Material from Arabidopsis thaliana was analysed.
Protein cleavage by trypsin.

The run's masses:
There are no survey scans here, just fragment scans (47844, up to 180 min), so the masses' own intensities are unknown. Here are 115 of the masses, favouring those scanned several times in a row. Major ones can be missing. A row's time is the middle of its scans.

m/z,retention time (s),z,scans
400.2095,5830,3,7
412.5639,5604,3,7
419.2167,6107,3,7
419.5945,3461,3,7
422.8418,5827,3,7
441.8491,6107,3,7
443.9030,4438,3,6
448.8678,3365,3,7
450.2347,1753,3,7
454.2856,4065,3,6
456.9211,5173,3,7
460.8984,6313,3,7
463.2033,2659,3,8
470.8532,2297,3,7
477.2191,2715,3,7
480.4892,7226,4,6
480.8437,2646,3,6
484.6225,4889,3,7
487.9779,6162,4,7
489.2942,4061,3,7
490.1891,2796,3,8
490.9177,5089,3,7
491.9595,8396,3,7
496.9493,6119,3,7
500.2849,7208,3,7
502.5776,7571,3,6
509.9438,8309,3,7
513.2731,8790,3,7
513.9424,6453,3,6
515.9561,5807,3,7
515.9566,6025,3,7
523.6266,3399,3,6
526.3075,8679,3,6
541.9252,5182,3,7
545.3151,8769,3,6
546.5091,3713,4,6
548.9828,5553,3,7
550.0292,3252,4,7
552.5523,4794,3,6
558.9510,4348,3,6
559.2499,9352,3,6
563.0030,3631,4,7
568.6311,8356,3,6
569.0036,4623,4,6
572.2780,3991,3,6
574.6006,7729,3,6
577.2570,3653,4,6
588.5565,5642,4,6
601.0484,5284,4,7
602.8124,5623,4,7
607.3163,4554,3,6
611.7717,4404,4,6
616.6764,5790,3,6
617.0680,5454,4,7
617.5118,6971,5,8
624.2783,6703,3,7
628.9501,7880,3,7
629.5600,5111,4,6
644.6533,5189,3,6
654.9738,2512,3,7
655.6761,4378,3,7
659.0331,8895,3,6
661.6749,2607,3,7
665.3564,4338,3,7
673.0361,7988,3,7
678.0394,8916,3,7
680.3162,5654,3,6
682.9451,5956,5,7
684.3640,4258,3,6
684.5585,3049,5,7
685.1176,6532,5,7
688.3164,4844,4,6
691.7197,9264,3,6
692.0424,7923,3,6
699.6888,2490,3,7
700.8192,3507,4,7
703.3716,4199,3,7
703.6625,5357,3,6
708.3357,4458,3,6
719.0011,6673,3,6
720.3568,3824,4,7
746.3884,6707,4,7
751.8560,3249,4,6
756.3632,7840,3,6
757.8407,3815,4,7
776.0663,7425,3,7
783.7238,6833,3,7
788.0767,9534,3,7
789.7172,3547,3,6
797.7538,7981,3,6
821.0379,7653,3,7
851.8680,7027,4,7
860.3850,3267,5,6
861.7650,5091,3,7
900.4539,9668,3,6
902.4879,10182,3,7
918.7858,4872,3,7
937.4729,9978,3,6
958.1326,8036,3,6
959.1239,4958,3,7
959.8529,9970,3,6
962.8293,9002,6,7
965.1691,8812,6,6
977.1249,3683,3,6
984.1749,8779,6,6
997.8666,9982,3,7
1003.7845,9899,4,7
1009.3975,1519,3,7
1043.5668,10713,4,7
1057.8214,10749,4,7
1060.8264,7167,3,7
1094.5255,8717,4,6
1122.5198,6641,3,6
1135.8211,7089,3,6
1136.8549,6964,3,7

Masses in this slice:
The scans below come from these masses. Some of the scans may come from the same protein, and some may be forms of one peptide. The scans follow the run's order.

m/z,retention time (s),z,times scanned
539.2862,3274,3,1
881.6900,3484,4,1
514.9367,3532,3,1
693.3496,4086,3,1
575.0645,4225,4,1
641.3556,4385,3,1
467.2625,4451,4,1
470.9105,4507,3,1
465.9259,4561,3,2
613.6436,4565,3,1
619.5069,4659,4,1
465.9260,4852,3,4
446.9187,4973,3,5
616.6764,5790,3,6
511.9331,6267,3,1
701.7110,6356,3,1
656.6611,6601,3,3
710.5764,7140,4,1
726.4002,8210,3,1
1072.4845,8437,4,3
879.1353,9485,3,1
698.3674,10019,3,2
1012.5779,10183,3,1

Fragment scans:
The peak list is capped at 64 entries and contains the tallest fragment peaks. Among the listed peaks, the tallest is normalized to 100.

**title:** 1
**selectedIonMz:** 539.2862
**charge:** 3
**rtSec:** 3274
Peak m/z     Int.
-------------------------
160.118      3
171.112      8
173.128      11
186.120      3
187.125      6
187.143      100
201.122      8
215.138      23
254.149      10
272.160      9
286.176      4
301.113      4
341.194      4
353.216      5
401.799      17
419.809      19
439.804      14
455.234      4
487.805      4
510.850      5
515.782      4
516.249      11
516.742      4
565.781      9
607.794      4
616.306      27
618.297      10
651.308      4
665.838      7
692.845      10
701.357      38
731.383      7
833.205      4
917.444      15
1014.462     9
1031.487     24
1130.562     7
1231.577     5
Rank 1: TIAVTVNGEIYNH(+57.02)K (prob. 75%); or other (prob. 25%)
Protein: Asparagine synthetase [glutamine-hydrolyzing] 3 (ASN3, Q9LFU1), if the peptide is right
Peak annotations: 171.112 int. AV, 173.128 int. VT-CO, 187.143 a2, 201.122 int. VT, 215.138 b2, 254.149 int. AVT-H2O, 272.160 int. AVT, 286.176 b3, 301.113 int. NGE, 341.194 y2, 455.234 y3, 516.249 y8^2, 565.781 y9^2, 607.794 y10-NH3^2, 616.306 y10^2, 618.297 y4, 665.838 y11^2, 692.845 y12-NH3^2, 701.357 y12^2, 731.383 y5, 917.444 y7, 1014.462 y8-NH3, 1031.487 y8, 1130.562 y9

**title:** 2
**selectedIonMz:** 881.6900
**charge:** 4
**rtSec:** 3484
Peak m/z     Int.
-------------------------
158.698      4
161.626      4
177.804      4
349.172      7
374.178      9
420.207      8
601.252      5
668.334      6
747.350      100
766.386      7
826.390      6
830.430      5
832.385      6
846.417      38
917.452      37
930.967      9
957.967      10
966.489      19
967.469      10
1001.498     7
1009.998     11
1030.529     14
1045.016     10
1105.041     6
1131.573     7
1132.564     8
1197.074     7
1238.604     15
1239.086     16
Rank 1: EWKPKPVVNHNTTQGSGASSTGETLAVPTEASDK (prob. 90%)
Protein: Flocculation protein (DUF1296) (At3g07660, Q0WUY5)
Peak annotations: 349.172 y3, 374.178 y7^2, 420.207 y4, 747.350 y7, 830.430 b14^2, 846.417 y8, 917.452 y9, 930.967 b17^2, 957.967 b18-NH3^2, 966.489 b18^2, 1001.498 b19-NH3^2, 1009.998 b19^2, 1030.529 y10, 1045.016 b20-NH3^2, 1131.573 y11, 1132.564 b22^2, 1197.074 b23^2, 1238.604 b24-H2O^2, 1239.086 b24-NH3^2

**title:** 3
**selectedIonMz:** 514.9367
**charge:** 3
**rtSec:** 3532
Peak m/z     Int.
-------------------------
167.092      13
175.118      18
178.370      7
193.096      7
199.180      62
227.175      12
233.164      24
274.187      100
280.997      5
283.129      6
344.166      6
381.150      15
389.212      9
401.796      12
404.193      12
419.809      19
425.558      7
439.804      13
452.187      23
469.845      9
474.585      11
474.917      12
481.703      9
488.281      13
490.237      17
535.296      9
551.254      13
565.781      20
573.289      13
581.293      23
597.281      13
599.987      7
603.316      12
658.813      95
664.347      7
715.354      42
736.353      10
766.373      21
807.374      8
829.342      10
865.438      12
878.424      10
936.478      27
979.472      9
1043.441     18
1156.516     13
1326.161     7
Rank 1: LIGEH(+57.02)AVYDVDVR (prob. 75%); or other (prob. 25%)
Protein: Enhancer of mRNA-decapping protein 4 (VCS, Q9LTT8), if the peptide is right
Peak annotations: 175.118 y1, 199.180 a2, 227.175 b2, 274.187 y2, 381.150 int. GEH(+57.02), 389.212 y3, 452.187 int. GEH(+57.02)A, 488.281 y4, 565.781 y9^2, 658.813 y11^2, 715.354 y12^2, 766.373 y6, 865.438 y7, 936.478 y8

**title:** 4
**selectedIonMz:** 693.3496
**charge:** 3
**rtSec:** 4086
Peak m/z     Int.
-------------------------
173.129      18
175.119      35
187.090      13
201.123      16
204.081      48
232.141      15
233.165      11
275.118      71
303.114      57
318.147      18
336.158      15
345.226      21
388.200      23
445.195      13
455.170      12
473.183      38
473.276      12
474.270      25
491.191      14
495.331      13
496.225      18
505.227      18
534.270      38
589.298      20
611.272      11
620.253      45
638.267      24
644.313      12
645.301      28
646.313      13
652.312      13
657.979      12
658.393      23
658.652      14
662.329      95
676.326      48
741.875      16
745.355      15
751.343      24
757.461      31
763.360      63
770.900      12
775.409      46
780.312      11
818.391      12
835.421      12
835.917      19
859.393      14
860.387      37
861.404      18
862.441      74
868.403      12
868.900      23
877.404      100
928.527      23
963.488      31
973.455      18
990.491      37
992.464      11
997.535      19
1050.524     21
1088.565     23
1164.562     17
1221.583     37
Rank 1: (+57.02)-KPVLYVGGGC(+57.02)LNSSDELGR (prob. 50%); or K(+57.02)PVLYVGGGC(+57.02)LNSSDELGR (prob. 10%); or other (prob. 40%)
Protein: Acetolactate synthase, chloroplastic (ALS, P17597), if the peptide is right
Peak annotations for the leading candidate: 175.119 y1, 232.141 y2, 345.226 y3, 445.195 int. SDEL, 473.276 int. PVLY, 474.270 y4, 495.331 b4, 589.298 y5, 658.393 b5, 676.326 y6, 745.355 y7-H2O, 757.461 b6, 763.360 y7, 859.393 y8-H2O, 860.387 y8-NH3, 877.404 y8, 928.527 b9, 973.455 y9-NH3, 990.491 y9, 1088.565 b10

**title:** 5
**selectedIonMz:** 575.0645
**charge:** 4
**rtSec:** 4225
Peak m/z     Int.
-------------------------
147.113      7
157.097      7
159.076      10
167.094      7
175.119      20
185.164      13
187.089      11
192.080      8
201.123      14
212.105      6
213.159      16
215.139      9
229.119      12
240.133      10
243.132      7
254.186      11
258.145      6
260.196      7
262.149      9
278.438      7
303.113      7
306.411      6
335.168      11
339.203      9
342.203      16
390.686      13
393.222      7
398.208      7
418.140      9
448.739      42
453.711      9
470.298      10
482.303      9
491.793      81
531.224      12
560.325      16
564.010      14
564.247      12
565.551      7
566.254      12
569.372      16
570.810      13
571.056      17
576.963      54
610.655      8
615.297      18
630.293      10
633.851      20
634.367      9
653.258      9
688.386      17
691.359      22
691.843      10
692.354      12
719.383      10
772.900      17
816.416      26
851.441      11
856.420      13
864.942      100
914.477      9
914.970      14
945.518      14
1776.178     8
Rank 1: KEVIVPSYDFHPIRPTTAAR (prob. 99%)
Protein: Proline-rich receptor-like kinase, putative (DUF1421) (At3g01560, F4J3J5)
Peak annotations: 175.119 y1, 185.164 int. VI-CO, 201.123 int. EV-CO, 213.159 int. VI, 229.119 int. EV, 240.133 b2-H2O, 258.145 b2, 339.203 b3-H2O, 342.203 int. EVI, 470.298 b4, 491.793 y9^2, 560.325 y10^2, 570.810 precursor-NH3^4, 571.056 precursor-NH3^4 isotope, 576.963 y15^3, 633.851 y11^2, 772.900 y13^2, 816.416 y14^2, 864.942 y15^2, 914.477 y16^2

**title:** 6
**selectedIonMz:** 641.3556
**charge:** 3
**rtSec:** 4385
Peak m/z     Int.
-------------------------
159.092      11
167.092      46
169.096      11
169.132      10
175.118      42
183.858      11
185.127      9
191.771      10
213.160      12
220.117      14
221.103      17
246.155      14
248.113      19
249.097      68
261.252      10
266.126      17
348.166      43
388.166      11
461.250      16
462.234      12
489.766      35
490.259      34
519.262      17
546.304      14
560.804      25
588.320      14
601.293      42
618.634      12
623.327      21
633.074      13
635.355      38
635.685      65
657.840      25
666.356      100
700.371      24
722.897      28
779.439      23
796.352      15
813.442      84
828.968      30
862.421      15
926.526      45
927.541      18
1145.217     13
Rank 1: QHVIIPNH(+57.02)ILVPEAER (prob. 90%)
Protein: Flocculation protein (DUF1296) (At3g07660, Q0WUY5)
Peak annotations: 175.118 y1, 213.160 int. VI, 248.113 b2-H2O, 249.097 b2-NH3, 266.126 b2, 348.166 b3-NH3, 461.250 b4-NH3, 489.766 b8-H2O^2, 490.259 b8-NH3^2, 519.262 int. IPNH(+57.02), 546.304 b9-H2O^2, 560.804 y9^2, 601.293 y5, 635.355 precursor-H2O^3, 635.685 precursor-NH3^3, 657.840 y11-NH3^2, 666.356 y11^2, 700.371 y6, 722.897 y12^2, 779.439 y13^2, 813.442 y7, 828.968 y14^2, 926.526 y8

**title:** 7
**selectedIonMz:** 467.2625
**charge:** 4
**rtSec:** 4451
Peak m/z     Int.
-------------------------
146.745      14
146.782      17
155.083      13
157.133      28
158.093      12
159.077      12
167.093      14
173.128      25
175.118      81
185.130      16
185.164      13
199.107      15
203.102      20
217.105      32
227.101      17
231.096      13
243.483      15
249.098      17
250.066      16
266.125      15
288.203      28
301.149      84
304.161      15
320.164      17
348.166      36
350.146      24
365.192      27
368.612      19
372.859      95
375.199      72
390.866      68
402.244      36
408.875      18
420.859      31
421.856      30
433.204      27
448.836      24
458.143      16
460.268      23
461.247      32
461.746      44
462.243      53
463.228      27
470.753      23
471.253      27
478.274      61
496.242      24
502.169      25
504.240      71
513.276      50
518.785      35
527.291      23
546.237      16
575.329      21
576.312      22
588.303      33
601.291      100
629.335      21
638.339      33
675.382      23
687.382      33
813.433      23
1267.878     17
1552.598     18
Against scan 6, the neutral mass is about 56.02 Da lighter. The peaks in common include that scan's b2, y1, y5 and y7. Shifted by that mass, divided by the ion's charge: scan 6's y11^2 to 638.339.
Rank 1: QHVIIPN(+0.98)HILVPEAER (prob. 95%)
Protein: Flocculation protein (DUF1296) (At3g07660, Q0WUY5)
Peak annotations: 158.093 y1-NH3, 175.118 y1, 199.107 int. PE-CO, 227.101 int. PE, 249.098 b2-NH3, 266.125 b2, 301.149 y5^2, 304.161 y2, 348.166 b3-NH3, 350.146 int. PN(+0.98)H, 365.192 b3, 375.199 y3, 460.268 b4-H2O, 461.247 b4-NH3, 461.746 b8-H2O^2, 462.243 b8-NH3^2, 463.228 int. IPN(+0.98)H, 470.753 b8^2, 471.253 b8^2 isotope, 478.274 b4, 504.240 y4, 518.785 b9-NH3^2, 527.291 b9^2, 575.329 b10-NH3^2, 576.312 int. PN(+0.98)HIL, 601.291 y5, 629.335 y11-H2O^2, 638.339 y11^2, 675.382 int. PN(+0.98)HILV, 813.433 y7

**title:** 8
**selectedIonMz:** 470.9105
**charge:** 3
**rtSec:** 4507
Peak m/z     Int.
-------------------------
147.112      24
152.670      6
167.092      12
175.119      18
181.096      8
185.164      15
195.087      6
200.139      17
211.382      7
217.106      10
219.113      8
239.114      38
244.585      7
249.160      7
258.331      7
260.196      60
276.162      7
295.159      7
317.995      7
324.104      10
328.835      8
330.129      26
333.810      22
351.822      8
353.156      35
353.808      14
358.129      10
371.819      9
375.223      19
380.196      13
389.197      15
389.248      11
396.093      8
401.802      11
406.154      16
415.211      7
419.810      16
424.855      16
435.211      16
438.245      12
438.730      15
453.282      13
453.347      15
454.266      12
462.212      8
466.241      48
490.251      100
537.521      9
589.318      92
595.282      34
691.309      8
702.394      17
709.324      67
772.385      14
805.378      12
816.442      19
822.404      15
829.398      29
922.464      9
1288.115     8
Rank 1: THNLENLVDDLK (prob. 99%)
Protein: Proline-rich receptor-like kinase, putative (DUF1421) (At3g01560, F4J3J5)
Peak annotations: 147.112 y1, 239.114 b2, 260.196 y2, 295.159 y5^2, 330.129 int. VDD, 353.156 b3, 375.223 y3, 438.245 a4, 466.241 b4, 490.251 y4, 589.318 y5, 595.282 b5, 691.309 b6-H2O, 702.394 y6, 709.324 b6, 805.378 b7-NH3, 816.442 y7, 822.404 b7

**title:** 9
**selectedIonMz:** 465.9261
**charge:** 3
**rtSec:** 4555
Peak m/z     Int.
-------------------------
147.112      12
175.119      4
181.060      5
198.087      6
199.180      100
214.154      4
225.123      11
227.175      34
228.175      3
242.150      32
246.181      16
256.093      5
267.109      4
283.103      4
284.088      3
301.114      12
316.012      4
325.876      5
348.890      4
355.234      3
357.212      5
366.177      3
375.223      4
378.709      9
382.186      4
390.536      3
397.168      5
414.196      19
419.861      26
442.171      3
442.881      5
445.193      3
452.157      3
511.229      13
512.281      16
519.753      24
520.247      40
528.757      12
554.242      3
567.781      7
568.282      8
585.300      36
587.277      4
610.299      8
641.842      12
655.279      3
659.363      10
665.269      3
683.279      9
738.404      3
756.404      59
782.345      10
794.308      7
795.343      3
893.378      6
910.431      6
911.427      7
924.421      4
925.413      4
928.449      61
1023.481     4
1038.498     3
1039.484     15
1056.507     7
Rank 1: LLLQD(+57.02)PFHEVK (prob. 90%)
Protein: Flocculation protein (DUF1296) (At3g07660, Q0WUY5)
Peak annotations: 147.112 y1, 199.180 a2, 214.154 int. LQ-CO, 227.175 b2, 242.150 int. LQ, 246.181 y2, 267.109 int. HE, 301.114 int. QD(+57.02), 355.234 int. LLQ, 357.212 y3-H2O, 366.177 int. HEV, 375.223 y3, 378.709 y6^2, 382.186 int. PFH, 390.536 y9^3, 414.196 int. LQD(+57.02), 511.229 int. PFHE, 512.281 y4, 519.753 y8-H2O^2, 520.247 y8-NH3^2, 528.757 y8^2, 585.300 y9^2, 610.299 int. PFHEV, 641.842 y10^2, 756.404 y6, 910.431 y7-H2O, 911.427 y7-NH3, 928.449 y7, 1038.498 y8-H2O, 1039.484 y8-NH3, 1056.507 y8

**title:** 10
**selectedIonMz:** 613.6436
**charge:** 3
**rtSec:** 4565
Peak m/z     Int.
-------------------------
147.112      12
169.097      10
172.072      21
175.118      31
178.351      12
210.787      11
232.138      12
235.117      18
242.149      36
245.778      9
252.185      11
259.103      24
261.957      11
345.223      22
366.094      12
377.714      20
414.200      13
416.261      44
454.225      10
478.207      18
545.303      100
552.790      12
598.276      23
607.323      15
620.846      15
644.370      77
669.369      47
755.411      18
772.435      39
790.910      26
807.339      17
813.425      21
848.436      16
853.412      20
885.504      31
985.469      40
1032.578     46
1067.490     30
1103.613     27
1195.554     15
Rank 1: (+57.02)-SNNEPHAFLQVEALGR (prob. 50%); or other (prob. 50%)
Protein: Protein PAT1 homolog (PAT1, Q0WPK4), if the peptide is right
Peak annotations: 175.118 y1, 232.138 y2, 235.117 int. PH, 242.149 int. LQ, 259.103 b2, 345.223 y3, 377.714 y7-H2O^2, 416.261 y4, 478.207 int. NEPH, 545.303 y5, 598.276 b10^2, 620.846 y11^2, 644.370 y6, 669.369 y12^2, 755.411 y7-NH3, 772.435 y7, 790.910 y14^2, 807.339 b7, 885.504 y8, 1032.578 y9, 1067.490 b9, 1103.613 y10, 1195.554 b10

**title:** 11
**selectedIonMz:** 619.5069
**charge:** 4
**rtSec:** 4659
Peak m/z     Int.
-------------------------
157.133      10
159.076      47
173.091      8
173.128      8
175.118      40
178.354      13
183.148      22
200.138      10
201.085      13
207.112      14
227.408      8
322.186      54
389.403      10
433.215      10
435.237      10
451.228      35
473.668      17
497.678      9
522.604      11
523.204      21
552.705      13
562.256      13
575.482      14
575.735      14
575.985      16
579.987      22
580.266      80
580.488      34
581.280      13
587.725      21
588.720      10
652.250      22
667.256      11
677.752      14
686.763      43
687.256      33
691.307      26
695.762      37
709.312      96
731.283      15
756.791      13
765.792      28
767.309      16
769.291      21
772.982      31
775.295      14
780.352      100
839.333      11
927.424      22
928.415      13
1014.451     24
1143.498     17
Rank 1: SAPLSHNSQEVEESFAEEEFR + an iron(III) ion in place of three protons (+52.911 Da) (site open) (prob. 90%)
Protein: Flocculation protein (DUF1296) (At3g07660, Q0WUY5)
Peak annotations: 159.076 b2, 173.091 int. AE-CO, 175.118 y1, 201.085 int. AE, 322.186 y2, 433.215 y3-H2O, 435.237 int. PLSH, 451.228 y3, 552.705 b10^2, 562.256 y4-H2O, 579.987 y19^4, 580.266 y4, 691.307 y5-H2O, 709.312 y5, 731.283 b13^2, 765.792 b14-H2O^2, 772.982 y19^3, 780.352 y6, 839.333 b15-H2O^2, 927.424 y7, 1014.451 y8, 1143.498 y9

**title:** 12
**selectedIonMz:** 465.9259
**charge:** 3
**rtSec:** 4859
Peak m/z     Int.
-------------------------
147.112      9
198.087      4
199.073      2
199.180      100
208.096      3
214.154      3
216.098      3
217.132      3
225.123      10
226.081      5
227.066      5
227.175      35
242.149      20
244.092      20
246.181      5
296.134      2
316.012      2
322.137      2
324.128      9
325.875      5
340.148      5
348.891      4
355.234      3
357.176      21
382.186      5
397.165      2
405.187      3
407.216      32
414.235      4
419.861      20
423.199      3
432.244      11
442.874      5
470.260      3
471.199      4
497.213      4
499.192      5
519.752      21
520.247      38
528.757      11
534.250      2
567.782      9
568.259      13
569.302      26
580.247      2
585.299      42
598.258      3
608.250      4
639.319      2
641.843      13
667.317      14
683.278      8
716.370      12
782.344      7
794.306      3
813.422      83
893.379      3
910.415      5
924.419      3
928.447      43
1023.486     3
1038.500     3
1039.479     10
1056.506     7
The same precursor as scan 9, but 5 min later. A modification may sit on another residue here, which would move the fragments between the two sites. The peaks in common include that scan's b2, y1, y2, y7, y8, y8^2, y9^2 and y10^2.
Rank 1: LLLQDPFHE(+57.02)VK (prob. 80%); or LLLQDPFH(+57.02)EVK (prob. 10%)
Protein: Flocculation protein (DUF1296) (At3g07660, Q0WUY5)
Peak annotations for the leading candidate: 147.112 y1, 199.180 a2, 214.154 int. LQ-CO, 216.098 int. QD-CO, 227.175 b2, 242.149 int. LQ, 244.092 int. QD, 246.181 y2, 296.134 int. HE(+57.02)-CO, 324.128 int. HE(+57.02), 355.234 int. LLQ, 357.176 int. LQD, 382.186 int. PFH, 405.187 int. HE(+57.02)V-H2O, 407.216 y6^2, 414.235 y3-H2O, 423.199 int. HE(+57.02)V, 432.244 y3, 470.260 int. LLQD, 471.199 int. FHE(+57.02), 497.213 int. DPFH, 519.752 y8-H2O^2, 520.247 y8-NH3^2, 528.757 y8^2, 569.302 y4, 585.299 y9^2, 641.843 y10^2, 667.317 int. PFHE(+57.02)V, 716.370 y5, 813.422 y6, 928.447 y7, 1038.500 y8-H2O, 1039.479 y8-NH3, 1056.506 y8

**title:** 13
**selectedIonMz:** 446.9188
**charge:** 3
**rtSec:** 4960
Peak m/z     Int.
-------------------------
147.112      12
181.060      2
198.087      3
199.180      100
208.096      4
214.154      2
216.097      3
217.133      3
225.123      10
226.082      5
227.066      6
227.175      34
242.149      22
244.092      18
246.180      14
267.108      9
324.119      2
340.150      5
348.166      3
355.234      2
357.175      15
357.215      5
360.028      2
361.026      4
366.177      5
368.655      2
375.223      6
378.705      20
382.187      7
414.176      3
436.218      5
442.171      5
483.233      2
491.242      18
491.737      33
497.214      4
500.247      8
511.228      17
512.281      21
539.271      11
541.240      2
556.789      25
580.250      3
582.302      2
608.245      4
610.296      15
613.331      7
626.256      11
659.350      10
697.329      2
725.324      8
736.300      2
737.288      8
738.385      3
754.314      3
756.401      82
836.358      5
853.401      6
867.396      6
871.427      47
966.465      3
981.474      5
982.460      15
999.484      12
Against scan 9, this peptide measures about 57.02 Da lighter. Recurring here: scan 9's b2, y1, y2, y3, y4, y6 and y6^2. Shifted by that mass, divided by the ion's charge: that scan's y7 to 871.427, y8 to 999.484, y8^2 to 500.247, y9^2 to 556.789, y10^2 to 613.331.
Rank 1: LLLQDPFHEVK (prob. 99%)
Protein: Flocculation protein (DUF1296) (At3g07660, Q0WUY5)
Peak annotations: 147.112 y1, 199.180 a2, 214.154 int. LQ-CO, 216.097 int. QD-CO, 227.175 b2, 242.149 int. LQ, 244.092 int. QD, 246.180 y2, 267.108 int. HE, 348.166 int. HEV-H2O, 355.234 int. LLQ, 357.175 int. LQD, 357.215 y3-H2O, 366.177 int. HEV, 375.223 y3, 378.705 y6^2, 382.187 int. PFH, 414.176 int. FHE, 436.218 y7^2, 491.242 y8-H2O^2, 491.737 y8-NH3^2, 497.214 int. DPFH, 500.247 y8^2, 511.228 int. PFHE, 512.281 y4, 556.789 y9^2, 610.296 int. PFHEV, 613.331 y10^2, 659.350 y5, 738.385 y6-H2O, 756.401 y6, 871.427 y7, 981.474 y8-H2O, 982.460 y8-NH3, 999.484 y8

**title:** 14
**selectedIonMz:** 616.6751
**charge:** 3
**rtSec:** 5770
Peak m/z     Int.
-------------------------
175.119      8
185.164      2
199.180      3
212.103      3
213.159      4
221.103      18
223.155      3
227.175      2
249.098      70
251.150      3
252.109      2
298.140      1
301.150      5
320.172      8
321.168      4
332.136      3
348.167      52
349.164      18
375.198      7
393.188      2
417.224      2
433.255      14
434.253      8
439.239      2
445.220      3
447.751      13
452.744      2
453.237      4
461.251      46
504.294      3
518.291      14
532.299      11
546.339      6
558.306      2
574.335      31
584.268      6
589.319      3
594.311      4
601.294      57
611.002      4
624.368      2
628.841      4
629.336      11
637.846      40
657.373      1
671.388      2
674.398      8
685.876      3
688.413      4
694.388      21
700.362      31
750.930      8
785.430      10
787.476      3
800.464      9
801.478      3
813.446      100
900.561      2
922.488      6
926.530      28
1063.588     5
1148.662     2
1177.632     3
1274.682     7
Relative to scan 6, the neutral mass is about 74.04 Da lighter. Recurring here: scan 6's y1, y5, y6, y7 and y8.
Rank 1: (-17.03)-QHVIIPNHILVPEAER (prob. 99%)
Protein: Flocculation protein (DUF1296) (At3g07660, Q0WUY5)
Peak annotations: 175.119 y1, 185.164 int. VI-CO, 199.180 int. II-CO, 212.103 int. PN, 213.159 int. VI, 221.103 a2, 223.155 int. HI-CO, 227.175 int. II, 249.098 b2, 251.150 int. HI, 252.109 int. NH, 298.140 int. PEA, 301.150 y5^2, 320.172 a3, 348.167 b3, 349.164 int. PNH, 375.198 y3, 433.255 a4, 452.744 b8-H2O^2, 453.237 b8-NH3^2, 461.251 b4, 518.291 b9^2, 532.299 y9^2, 546.339 a5, 574.335 b5, 584.268 y5-NH3, 589.319 y10^2, 601.294 y5, 611.002 precursor-NH3^3, 624.368 b11^2, 628.841 y11-H2O^2, 629.336 y11-NH3^2, 637.846 y11^2, 671.388 b6, 674.398 int. PNHILV, 685.876 y12-NH3^2, 694.388 y12^2, 700.362 y6, 750.930 y13^2, 785.430 b7, 800.464 y14^2, 813.446 y7, 922.488 b8, 926.530 y8, 1063.588 y9, 1148.662 b10, 1177.632 y10, 1274.682 y11

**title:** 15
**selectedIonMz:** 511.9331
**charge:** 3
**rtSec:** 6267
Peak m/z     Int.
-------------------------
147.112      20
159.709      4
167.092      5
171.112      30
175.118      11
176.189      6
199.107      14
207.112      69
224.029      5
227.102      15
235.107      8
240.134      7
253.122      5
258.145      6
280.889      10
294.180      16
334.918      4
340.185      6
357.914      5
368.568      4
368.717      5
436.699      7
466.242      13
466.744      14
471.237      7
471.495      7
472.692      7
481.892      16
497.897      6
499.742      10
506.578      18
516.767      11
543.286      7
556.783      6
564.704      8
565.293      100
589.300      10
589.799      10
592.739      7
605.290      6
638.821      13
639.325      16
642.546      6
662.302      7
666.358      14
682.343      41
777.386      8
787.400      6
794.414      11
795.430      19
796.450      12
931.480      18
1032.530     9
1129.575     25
Rank 1: GISFPTHQWSVFK (prob. 99%)
Protein: Uncharacterized protein T18D12_80 (T18D12_80, Q9M239)
Peak annotations: 147.112 y1, 171.112 b2, 199.107 int. PT, 207.112 int. SF-CO, 235.107 int. SF, 240.134 b3-H2O, 258.145 b3, 294.180 y2, 466.242 y7^2, 466.744 y7^2 isotope, 516.767 y8^2, 556.783 y9-NH3^2, 565.293 y9^2, 638.821 y10^2, 639.325 y10^2 isotope, 666.358 y5, 682.343 y11^2, 777.386 y6-NH3, 794.414 y6, 931.480 y7, 1032.530 y8, 1129.575 y9

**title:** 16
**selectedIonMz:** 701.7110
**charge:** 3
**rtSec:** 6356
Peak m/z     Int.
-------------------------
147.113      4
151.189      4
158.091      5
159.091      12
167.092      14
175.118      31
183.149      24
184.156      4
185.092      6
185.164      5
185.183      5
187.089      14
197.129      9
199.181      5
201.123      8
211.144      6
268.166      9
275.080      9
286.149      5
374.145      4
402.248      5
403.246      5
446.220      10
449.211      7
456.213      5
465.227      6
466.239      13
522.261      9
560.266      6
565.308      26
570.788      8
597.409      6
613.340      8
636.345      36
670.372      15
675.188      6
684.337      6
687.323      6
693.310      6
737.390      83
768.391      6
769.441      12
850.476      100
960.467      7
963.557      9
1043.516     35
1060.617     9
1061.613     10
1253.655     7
Rank 1: LKEVEAVC(+57.02)NPIITAVYQR (prob. 99%)
Protein: Heat shock 70 kDa protein BIP1 (BIP1, Q9LKR3) (or a close relative)
Peak annotations: 158.091 y1-NH3, 175.118 y1, 183.149 int. PI-CO, 211.144 int. PI, 275.080 int. C(+57.02)N, 286.149 y2-NH3, 449.211 y3-NH3, 466.239 y3, 522.261 b9^2, 565.308 y4, 570.788 b10^2, 636.345 y5, 670.372 b6, 737.390 y6, 769.441 b7, 850.476 y7, 963.557 y8, 1043.516 b9, 1060.617 y9, 1061.613 y9 isotope, 1253.655 b11

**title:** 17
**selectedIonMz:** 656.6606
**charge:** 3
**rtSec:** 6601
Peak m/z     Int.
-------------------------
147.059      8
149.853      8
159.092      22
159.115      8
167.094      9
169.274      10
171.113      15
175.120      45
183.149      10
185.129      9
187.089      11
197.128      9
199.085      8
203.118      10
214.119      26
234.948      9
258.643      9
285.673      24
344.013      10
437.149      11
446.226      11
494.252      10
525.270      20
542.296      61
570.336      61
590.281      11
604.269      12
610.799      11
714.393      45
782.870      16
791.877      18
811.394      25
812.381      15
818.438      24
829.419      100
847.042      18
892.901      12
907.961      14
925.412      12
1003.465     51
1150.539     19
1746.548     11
Rank 1: no confident match

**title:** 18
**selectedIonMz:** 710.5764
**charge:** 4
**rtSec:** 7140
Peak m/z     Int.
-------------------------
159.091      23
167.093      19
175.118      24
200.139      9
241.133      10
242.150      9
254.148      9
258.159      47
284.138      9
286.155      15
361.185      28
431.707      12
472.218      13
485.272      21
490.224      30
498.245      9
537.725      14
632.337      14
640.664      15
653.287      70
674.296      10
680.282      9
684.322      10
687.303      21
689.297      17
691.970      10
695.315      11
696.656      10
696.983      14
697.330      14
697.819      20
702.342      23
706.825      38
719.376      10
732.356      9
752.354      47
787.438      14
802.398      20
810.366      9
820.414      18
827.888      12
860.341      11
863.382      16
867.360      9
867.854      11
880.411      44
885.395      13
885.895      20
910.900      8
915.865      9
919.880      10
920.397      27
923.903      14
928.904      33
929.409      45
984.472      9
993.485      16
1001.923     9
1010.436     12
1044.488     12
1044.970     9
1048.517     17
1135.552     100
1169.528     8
Rank 1: unidentified

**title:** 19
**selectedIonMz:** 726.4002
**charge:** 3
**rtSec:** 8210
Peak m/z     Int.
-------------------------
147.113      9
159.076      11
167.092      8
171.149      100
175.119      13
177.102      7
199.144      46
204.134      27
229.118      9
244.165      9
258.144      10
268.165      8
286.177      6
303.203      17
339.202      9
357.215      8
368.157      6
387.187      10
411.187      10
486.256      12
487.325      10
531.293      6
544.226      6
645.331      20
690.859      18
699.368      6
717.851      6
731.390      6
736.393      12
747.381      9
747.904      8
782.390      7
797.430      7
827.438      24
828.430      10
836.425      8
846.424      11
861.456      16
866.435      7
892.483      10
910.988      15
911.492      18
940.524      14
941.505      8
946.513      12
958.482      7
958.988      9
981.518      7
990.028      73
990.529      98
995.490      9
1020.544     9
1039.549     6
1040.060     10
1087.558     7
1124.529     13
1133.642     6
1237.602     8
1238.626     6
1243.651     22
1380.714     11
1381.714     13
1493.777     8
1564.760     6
Rank 1: VVSAVEVLHGVQIDEDALVGK (prob. 99%)
Protein: At3g26990 (At3g26990, Q66GK1)
Peak annotations: 147.113 y1, 159.076 int. SA, 171.149 a2, 199.144 b2, 204.134 y2, 229.118 int. VE, 244.165 y5^2, 258.144 int. VSA, 268.165 b3-H2O, 286.177 b3, 303.203 y3, 339.202 b4-H2O, 357.215 b4, 387.187 int. SAVE, 487.325 y5, 690.859 y13^2, 731.390 y7, 846.424 y8, 861.456 y16^2, 910.988 y17^2, 911.492 y17^2 isotope, 941.505 y9-H2O, 946.513 y18^2, 981.518 y19-NH3^2, 990.028 y19^2, 990.529 y19^2 isotope, 1039.549 y20^2, 1040.060 y20^2 isotope, 1087.558 y10, 1243.651 y12, 1380.714 y13, 1381.714 y13 isotope, 1493.777 y14

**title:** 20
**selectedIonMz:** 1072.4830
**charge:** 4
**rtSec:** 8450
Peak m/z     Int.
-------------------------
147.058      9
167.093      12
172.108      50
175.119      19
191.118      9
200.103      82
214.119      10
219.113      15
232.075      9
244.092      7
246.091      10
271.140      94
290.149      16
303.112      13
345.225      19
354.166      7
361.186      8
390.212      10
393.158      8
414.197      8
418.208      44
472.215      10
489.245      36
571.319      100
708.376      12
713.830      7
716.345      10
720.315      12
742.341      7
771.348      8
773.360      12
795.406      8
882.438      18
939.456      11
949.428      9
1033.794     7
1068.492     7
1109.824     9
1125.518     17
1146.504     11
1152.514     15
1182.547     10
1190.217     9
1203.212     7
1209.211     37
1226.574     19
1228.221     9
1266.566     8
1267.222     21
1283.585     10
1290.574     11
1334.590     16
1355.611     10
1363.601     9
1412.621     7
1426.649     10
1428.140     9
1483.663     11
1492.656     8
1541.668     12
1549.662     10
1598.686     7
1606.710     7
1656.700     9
Rank 1: unassigned

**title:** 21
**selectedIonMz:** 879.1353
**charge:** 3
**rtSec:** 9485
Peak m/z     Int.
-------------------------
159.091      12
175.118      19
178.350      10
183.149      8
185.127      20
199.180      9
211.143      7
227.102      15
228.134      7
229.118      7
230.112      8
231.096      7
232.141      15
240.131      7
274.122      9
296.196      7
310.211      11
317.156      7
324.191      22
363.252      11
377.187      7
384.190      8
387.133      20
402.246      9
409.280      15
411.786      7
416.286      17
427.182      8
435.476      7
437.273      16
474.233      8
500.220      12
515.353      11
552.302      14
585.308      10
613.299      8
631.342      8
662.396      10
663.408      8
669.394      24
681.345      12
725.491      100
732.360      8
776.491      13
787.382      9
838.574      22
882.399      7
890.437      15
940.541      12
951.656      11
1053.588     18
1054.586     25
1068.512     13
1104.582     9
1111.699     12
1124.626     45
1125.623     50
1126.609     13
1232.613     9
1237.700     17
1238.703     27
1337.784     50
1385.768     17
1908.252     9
Rank 1: (-17.03)-QVLIDESTQATEPEC(+57.02)LIPLVLGVK (prob. 99%)
Protein: Regulator of nonsense transcripts 1 homolog (UPF1, Q9FJR0)
Peak annotations: 296.196 a3, 310.211 int. PLV, 324.191 b3, 363.252 y7^2, 387.133 int. PEC(+57.02), 409.280 a4, 416.286 y4, 437.273 b4, 500.220 int. PEC(+57.02)L, 515.353 y5, 552.302 b5, 613.299 int. PEC(+57.02)LI, 669.394 y12^2, 681.345 b6, 725.491 y7, 838.574 y8, 951.656 y9, 1068.512 b10, 1111.699 y10, 1337.784 y12

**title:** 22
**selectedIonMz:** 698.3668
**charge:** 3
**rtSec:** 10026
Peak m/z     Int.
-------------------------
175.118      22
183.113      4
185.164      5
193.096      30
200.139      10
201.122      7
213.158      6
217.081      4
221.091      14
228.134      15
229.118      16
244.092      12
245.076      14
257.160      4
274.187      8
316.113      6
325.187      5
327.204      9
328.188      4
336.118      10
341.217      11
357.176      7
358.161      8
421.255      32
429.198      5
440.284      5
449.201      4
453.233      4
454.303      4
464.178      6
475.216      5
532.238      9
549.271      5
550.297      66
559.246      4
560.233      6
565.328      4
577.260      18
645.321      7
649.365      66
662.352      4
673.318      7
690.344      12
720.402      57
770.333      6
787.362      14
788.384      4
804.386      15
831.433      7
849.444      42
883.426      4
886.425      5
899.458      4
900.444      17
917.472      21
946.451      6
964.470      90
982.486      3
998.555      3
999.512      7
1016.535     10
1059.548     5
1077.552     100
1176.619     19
Rank 1: GYDQLLNLVLDEAVEFVR (prob. 99%)
Protein: Sm-like protein LSM7 (LSM7, Q9SI54)
Peak annotations: 175.118 y1, 185.164 int. LV-CO, 193.096 a2, 200.139 int. LN-CO, 201.122 int. LD-CO, 213.158 int. LV, 217.081 int. DE-CO, 221.091 b2, 228.134 int. LN, 229.118 int. LD, 244.092 int. DQ, 245.076 int. DE, 257.160 y2-NH3, 274.187 y2, 316.113 int. DEA, 325.187 y5^2, 327.204 int. NLV, 328.188 int. VLD, 336.118 b3, 341.217 int. LLN, 357.176 int. DQL, 358.161 int. LDE, 421.255 y3, 429.198 int. LDEA, 440.284 int. LNLV, 454.303 int. LLNL, 464.178 b4, 550.297 y4, 559.246 b5-H2O, 560.233 b5-NH3, 577.260 b5, 649.365 y5, 662.352 a6, 673.318 b6-NH3, 690.344 b6, 720.402 y6, 787.362 b7-NH3, 804.386 b7, 831.433 y7-H2O, 849.444 y7, 899.458 b8-H2O, 900.444 b8-NH3, 917.472 b8, 964.470 y8, 999.512 b9-NH3, 1016.535 b9, 1059.548 y9-H2O, 1077.552 y9, 1176.619 y10

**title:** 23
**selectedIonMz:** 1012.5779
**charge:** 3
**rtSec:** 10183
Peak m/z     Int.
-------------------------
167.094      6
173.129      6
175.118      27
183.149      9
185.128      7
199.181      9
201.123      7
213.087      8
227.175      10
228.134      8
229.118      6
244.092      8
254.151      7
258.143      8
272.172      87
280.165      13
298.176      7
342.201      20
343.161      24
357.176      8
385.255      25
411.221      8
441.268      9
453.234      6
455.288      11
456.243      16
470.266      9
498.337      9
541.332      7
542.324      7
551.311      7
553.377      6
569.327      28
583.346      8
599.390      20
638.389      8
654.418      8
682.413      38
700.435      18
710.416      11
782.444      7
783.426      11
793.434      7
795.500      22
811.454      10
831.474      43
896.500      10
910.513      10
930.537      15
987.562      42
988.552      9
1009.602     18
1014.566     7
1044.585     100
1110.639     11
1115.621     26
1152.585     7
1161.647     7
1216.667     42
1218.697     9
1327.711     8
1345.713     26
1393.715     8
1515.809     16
Rank 1: VQDLLLLDVTPLSLGLETAGGVMTTLIPR (prob. 99%)
Protein: Heat shock 70 kDa protein 1 (HSP70-1, P22953)
Peak annotations: 173.129 int. VT-CO, 175.118 y1, 199.181 int. LL-CO, 201.123 int. VT, 227.175 int. LL, 228.134 b2, 229.118 int. DL, 244.092 int. QD, 258.143 int. SLG, 272.172 y2, 280.165 int. VTP-H2O, 298.176 int. VTP, 342.201 int. DLL, 343.161 b3, 357.176 int. QDL, 385.255 y3, 441.268 int. LLDV, 455.288 int. DLLL, 456.243 b4, 498.337 y4, 541.332 a5, 551.311 b5-H2O, 569.327 b5, 599.390 y5, 654.418 a6, 682.413 b6, 700.435 y6, 795.500 b7, 831.474 y7, 910.513 b8, 930.537 y8, 987.562 y9, 1009.602 b9, 1044.585 y10, 1110.639 b10, 1115.621 y11, 1216.667 y12, 1327.711 y13-H2O, 1345.713 y13, 1515.809 y15

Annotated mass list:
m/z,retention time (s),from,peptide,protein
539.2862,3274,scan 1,TIAVTVNGEIYNH(+57.02)K (uncertain),"ASN3, if the peptide is right"
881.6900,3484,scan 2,EWKPKPVVNHNTTQGSGASSTGETLAVPTEASDK,Flocculation protein (DUF1296) (Q0WUY5)
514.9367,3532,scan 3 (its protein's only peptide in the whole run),LIGEH(+57.02)AVYDVDVR (uncertain),"VCS, if the peptide is right (rests on one peptide)"
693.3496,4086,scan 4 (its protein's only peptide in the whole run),(+57.02)-KPVLYVGGGC(+57.02)LNSSDELGR (uncertain),"ALS, if the peptide is right (rests on one peptide)"
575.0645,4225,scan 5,KEVIVPSYDFHPIRPTTAAR,"Proline-rich receptor-like kinase, putative (DUF1421) (F4J3J5)"
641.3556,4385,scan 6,QHVIIPNH(+57.02)ILVPEAER,Flocculation protein (DUF1296) (Q0WUY5)
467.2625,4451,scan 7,QHVIIPN(+0.98)HILVPEAER,Flocculation protein (DUF1296) (Q0WUY5)
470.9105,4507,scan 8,THNLENLVDDLK,"Proline-rich receptor-like kinase, putative (DUF1421) (F4J3J5)"
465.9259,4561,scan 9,LLLQD(+57.02)PFHEVK,Flocculation protein (DUF1296) (Q0WUY5)
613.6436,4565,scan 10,(+57.02)-SNNEPHAFLQVEALGR (uncertain),"PAT1, if the peptide is right"
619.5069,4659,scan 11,SAPLSHNSQEVEESFAEEEFR + an iron(III) ion in place of three protons (+52.911 Da) (site open),Flocculation protein (DUF1296) (Q0WUY5)
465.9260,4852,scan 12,LLLQDPFHE(+57.02)VK (site uncertain),Flocculation protein (DUF1296) (Q0WUY5)
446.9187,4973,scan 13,LLLQDPFHEVK,Flocculation protein (DUF1296) (Q0WUY5)
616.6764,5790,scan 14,(-17.03)-QHVIIPNHILVPEAER,Flocculation protein (DUF1296) (Q0WUY5)
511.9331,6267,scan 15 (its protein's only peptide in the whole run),GISFPTHQWSVFK,Uncharacterized protein T18D12_80 (Q9M239) (rests on one peptide)
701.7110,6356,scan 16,LKEVEAVC(+57.02)NPIITAVYQR,BIP1 (or a close relative)
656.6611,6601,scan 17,no label,-
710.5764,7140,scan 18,no label,-
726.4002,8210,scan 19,VVSAVEVLHGVQIDEDALVGK,At3g26990 (Q66GK1)
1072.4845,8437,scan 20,no label,-
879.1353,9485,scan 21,(-17.03)-QVLIDESTQATEPEC(+57.02)LIPLVLGVK,UPF1
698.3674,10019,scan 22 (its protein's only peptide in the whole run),GYDQLLNLVLDEAVEFVR,LSM7 (rests on one peptide)
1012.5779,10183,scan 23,VQDLLLLDVTPLSLGLETAGGVMTTLIPR,HSP70-1

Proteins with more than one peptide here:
- Scans 2, 6, 7, 9, 11, 12, 13 and 14: 4 peptides of Flocculation protein (DUF1296) (At3g07660, Q0WUY5). These scans cover residues 52-62, 307-340, 367-382 and 410-430 of its 841 residues.
- Scans 5 and 8: 2 peptides of Proline-rich receptor-like kinase, putative (DUF1421) (At3g01560, F4J3J5). These scans cover residues 52-71 and 163-174 of its 511 residues.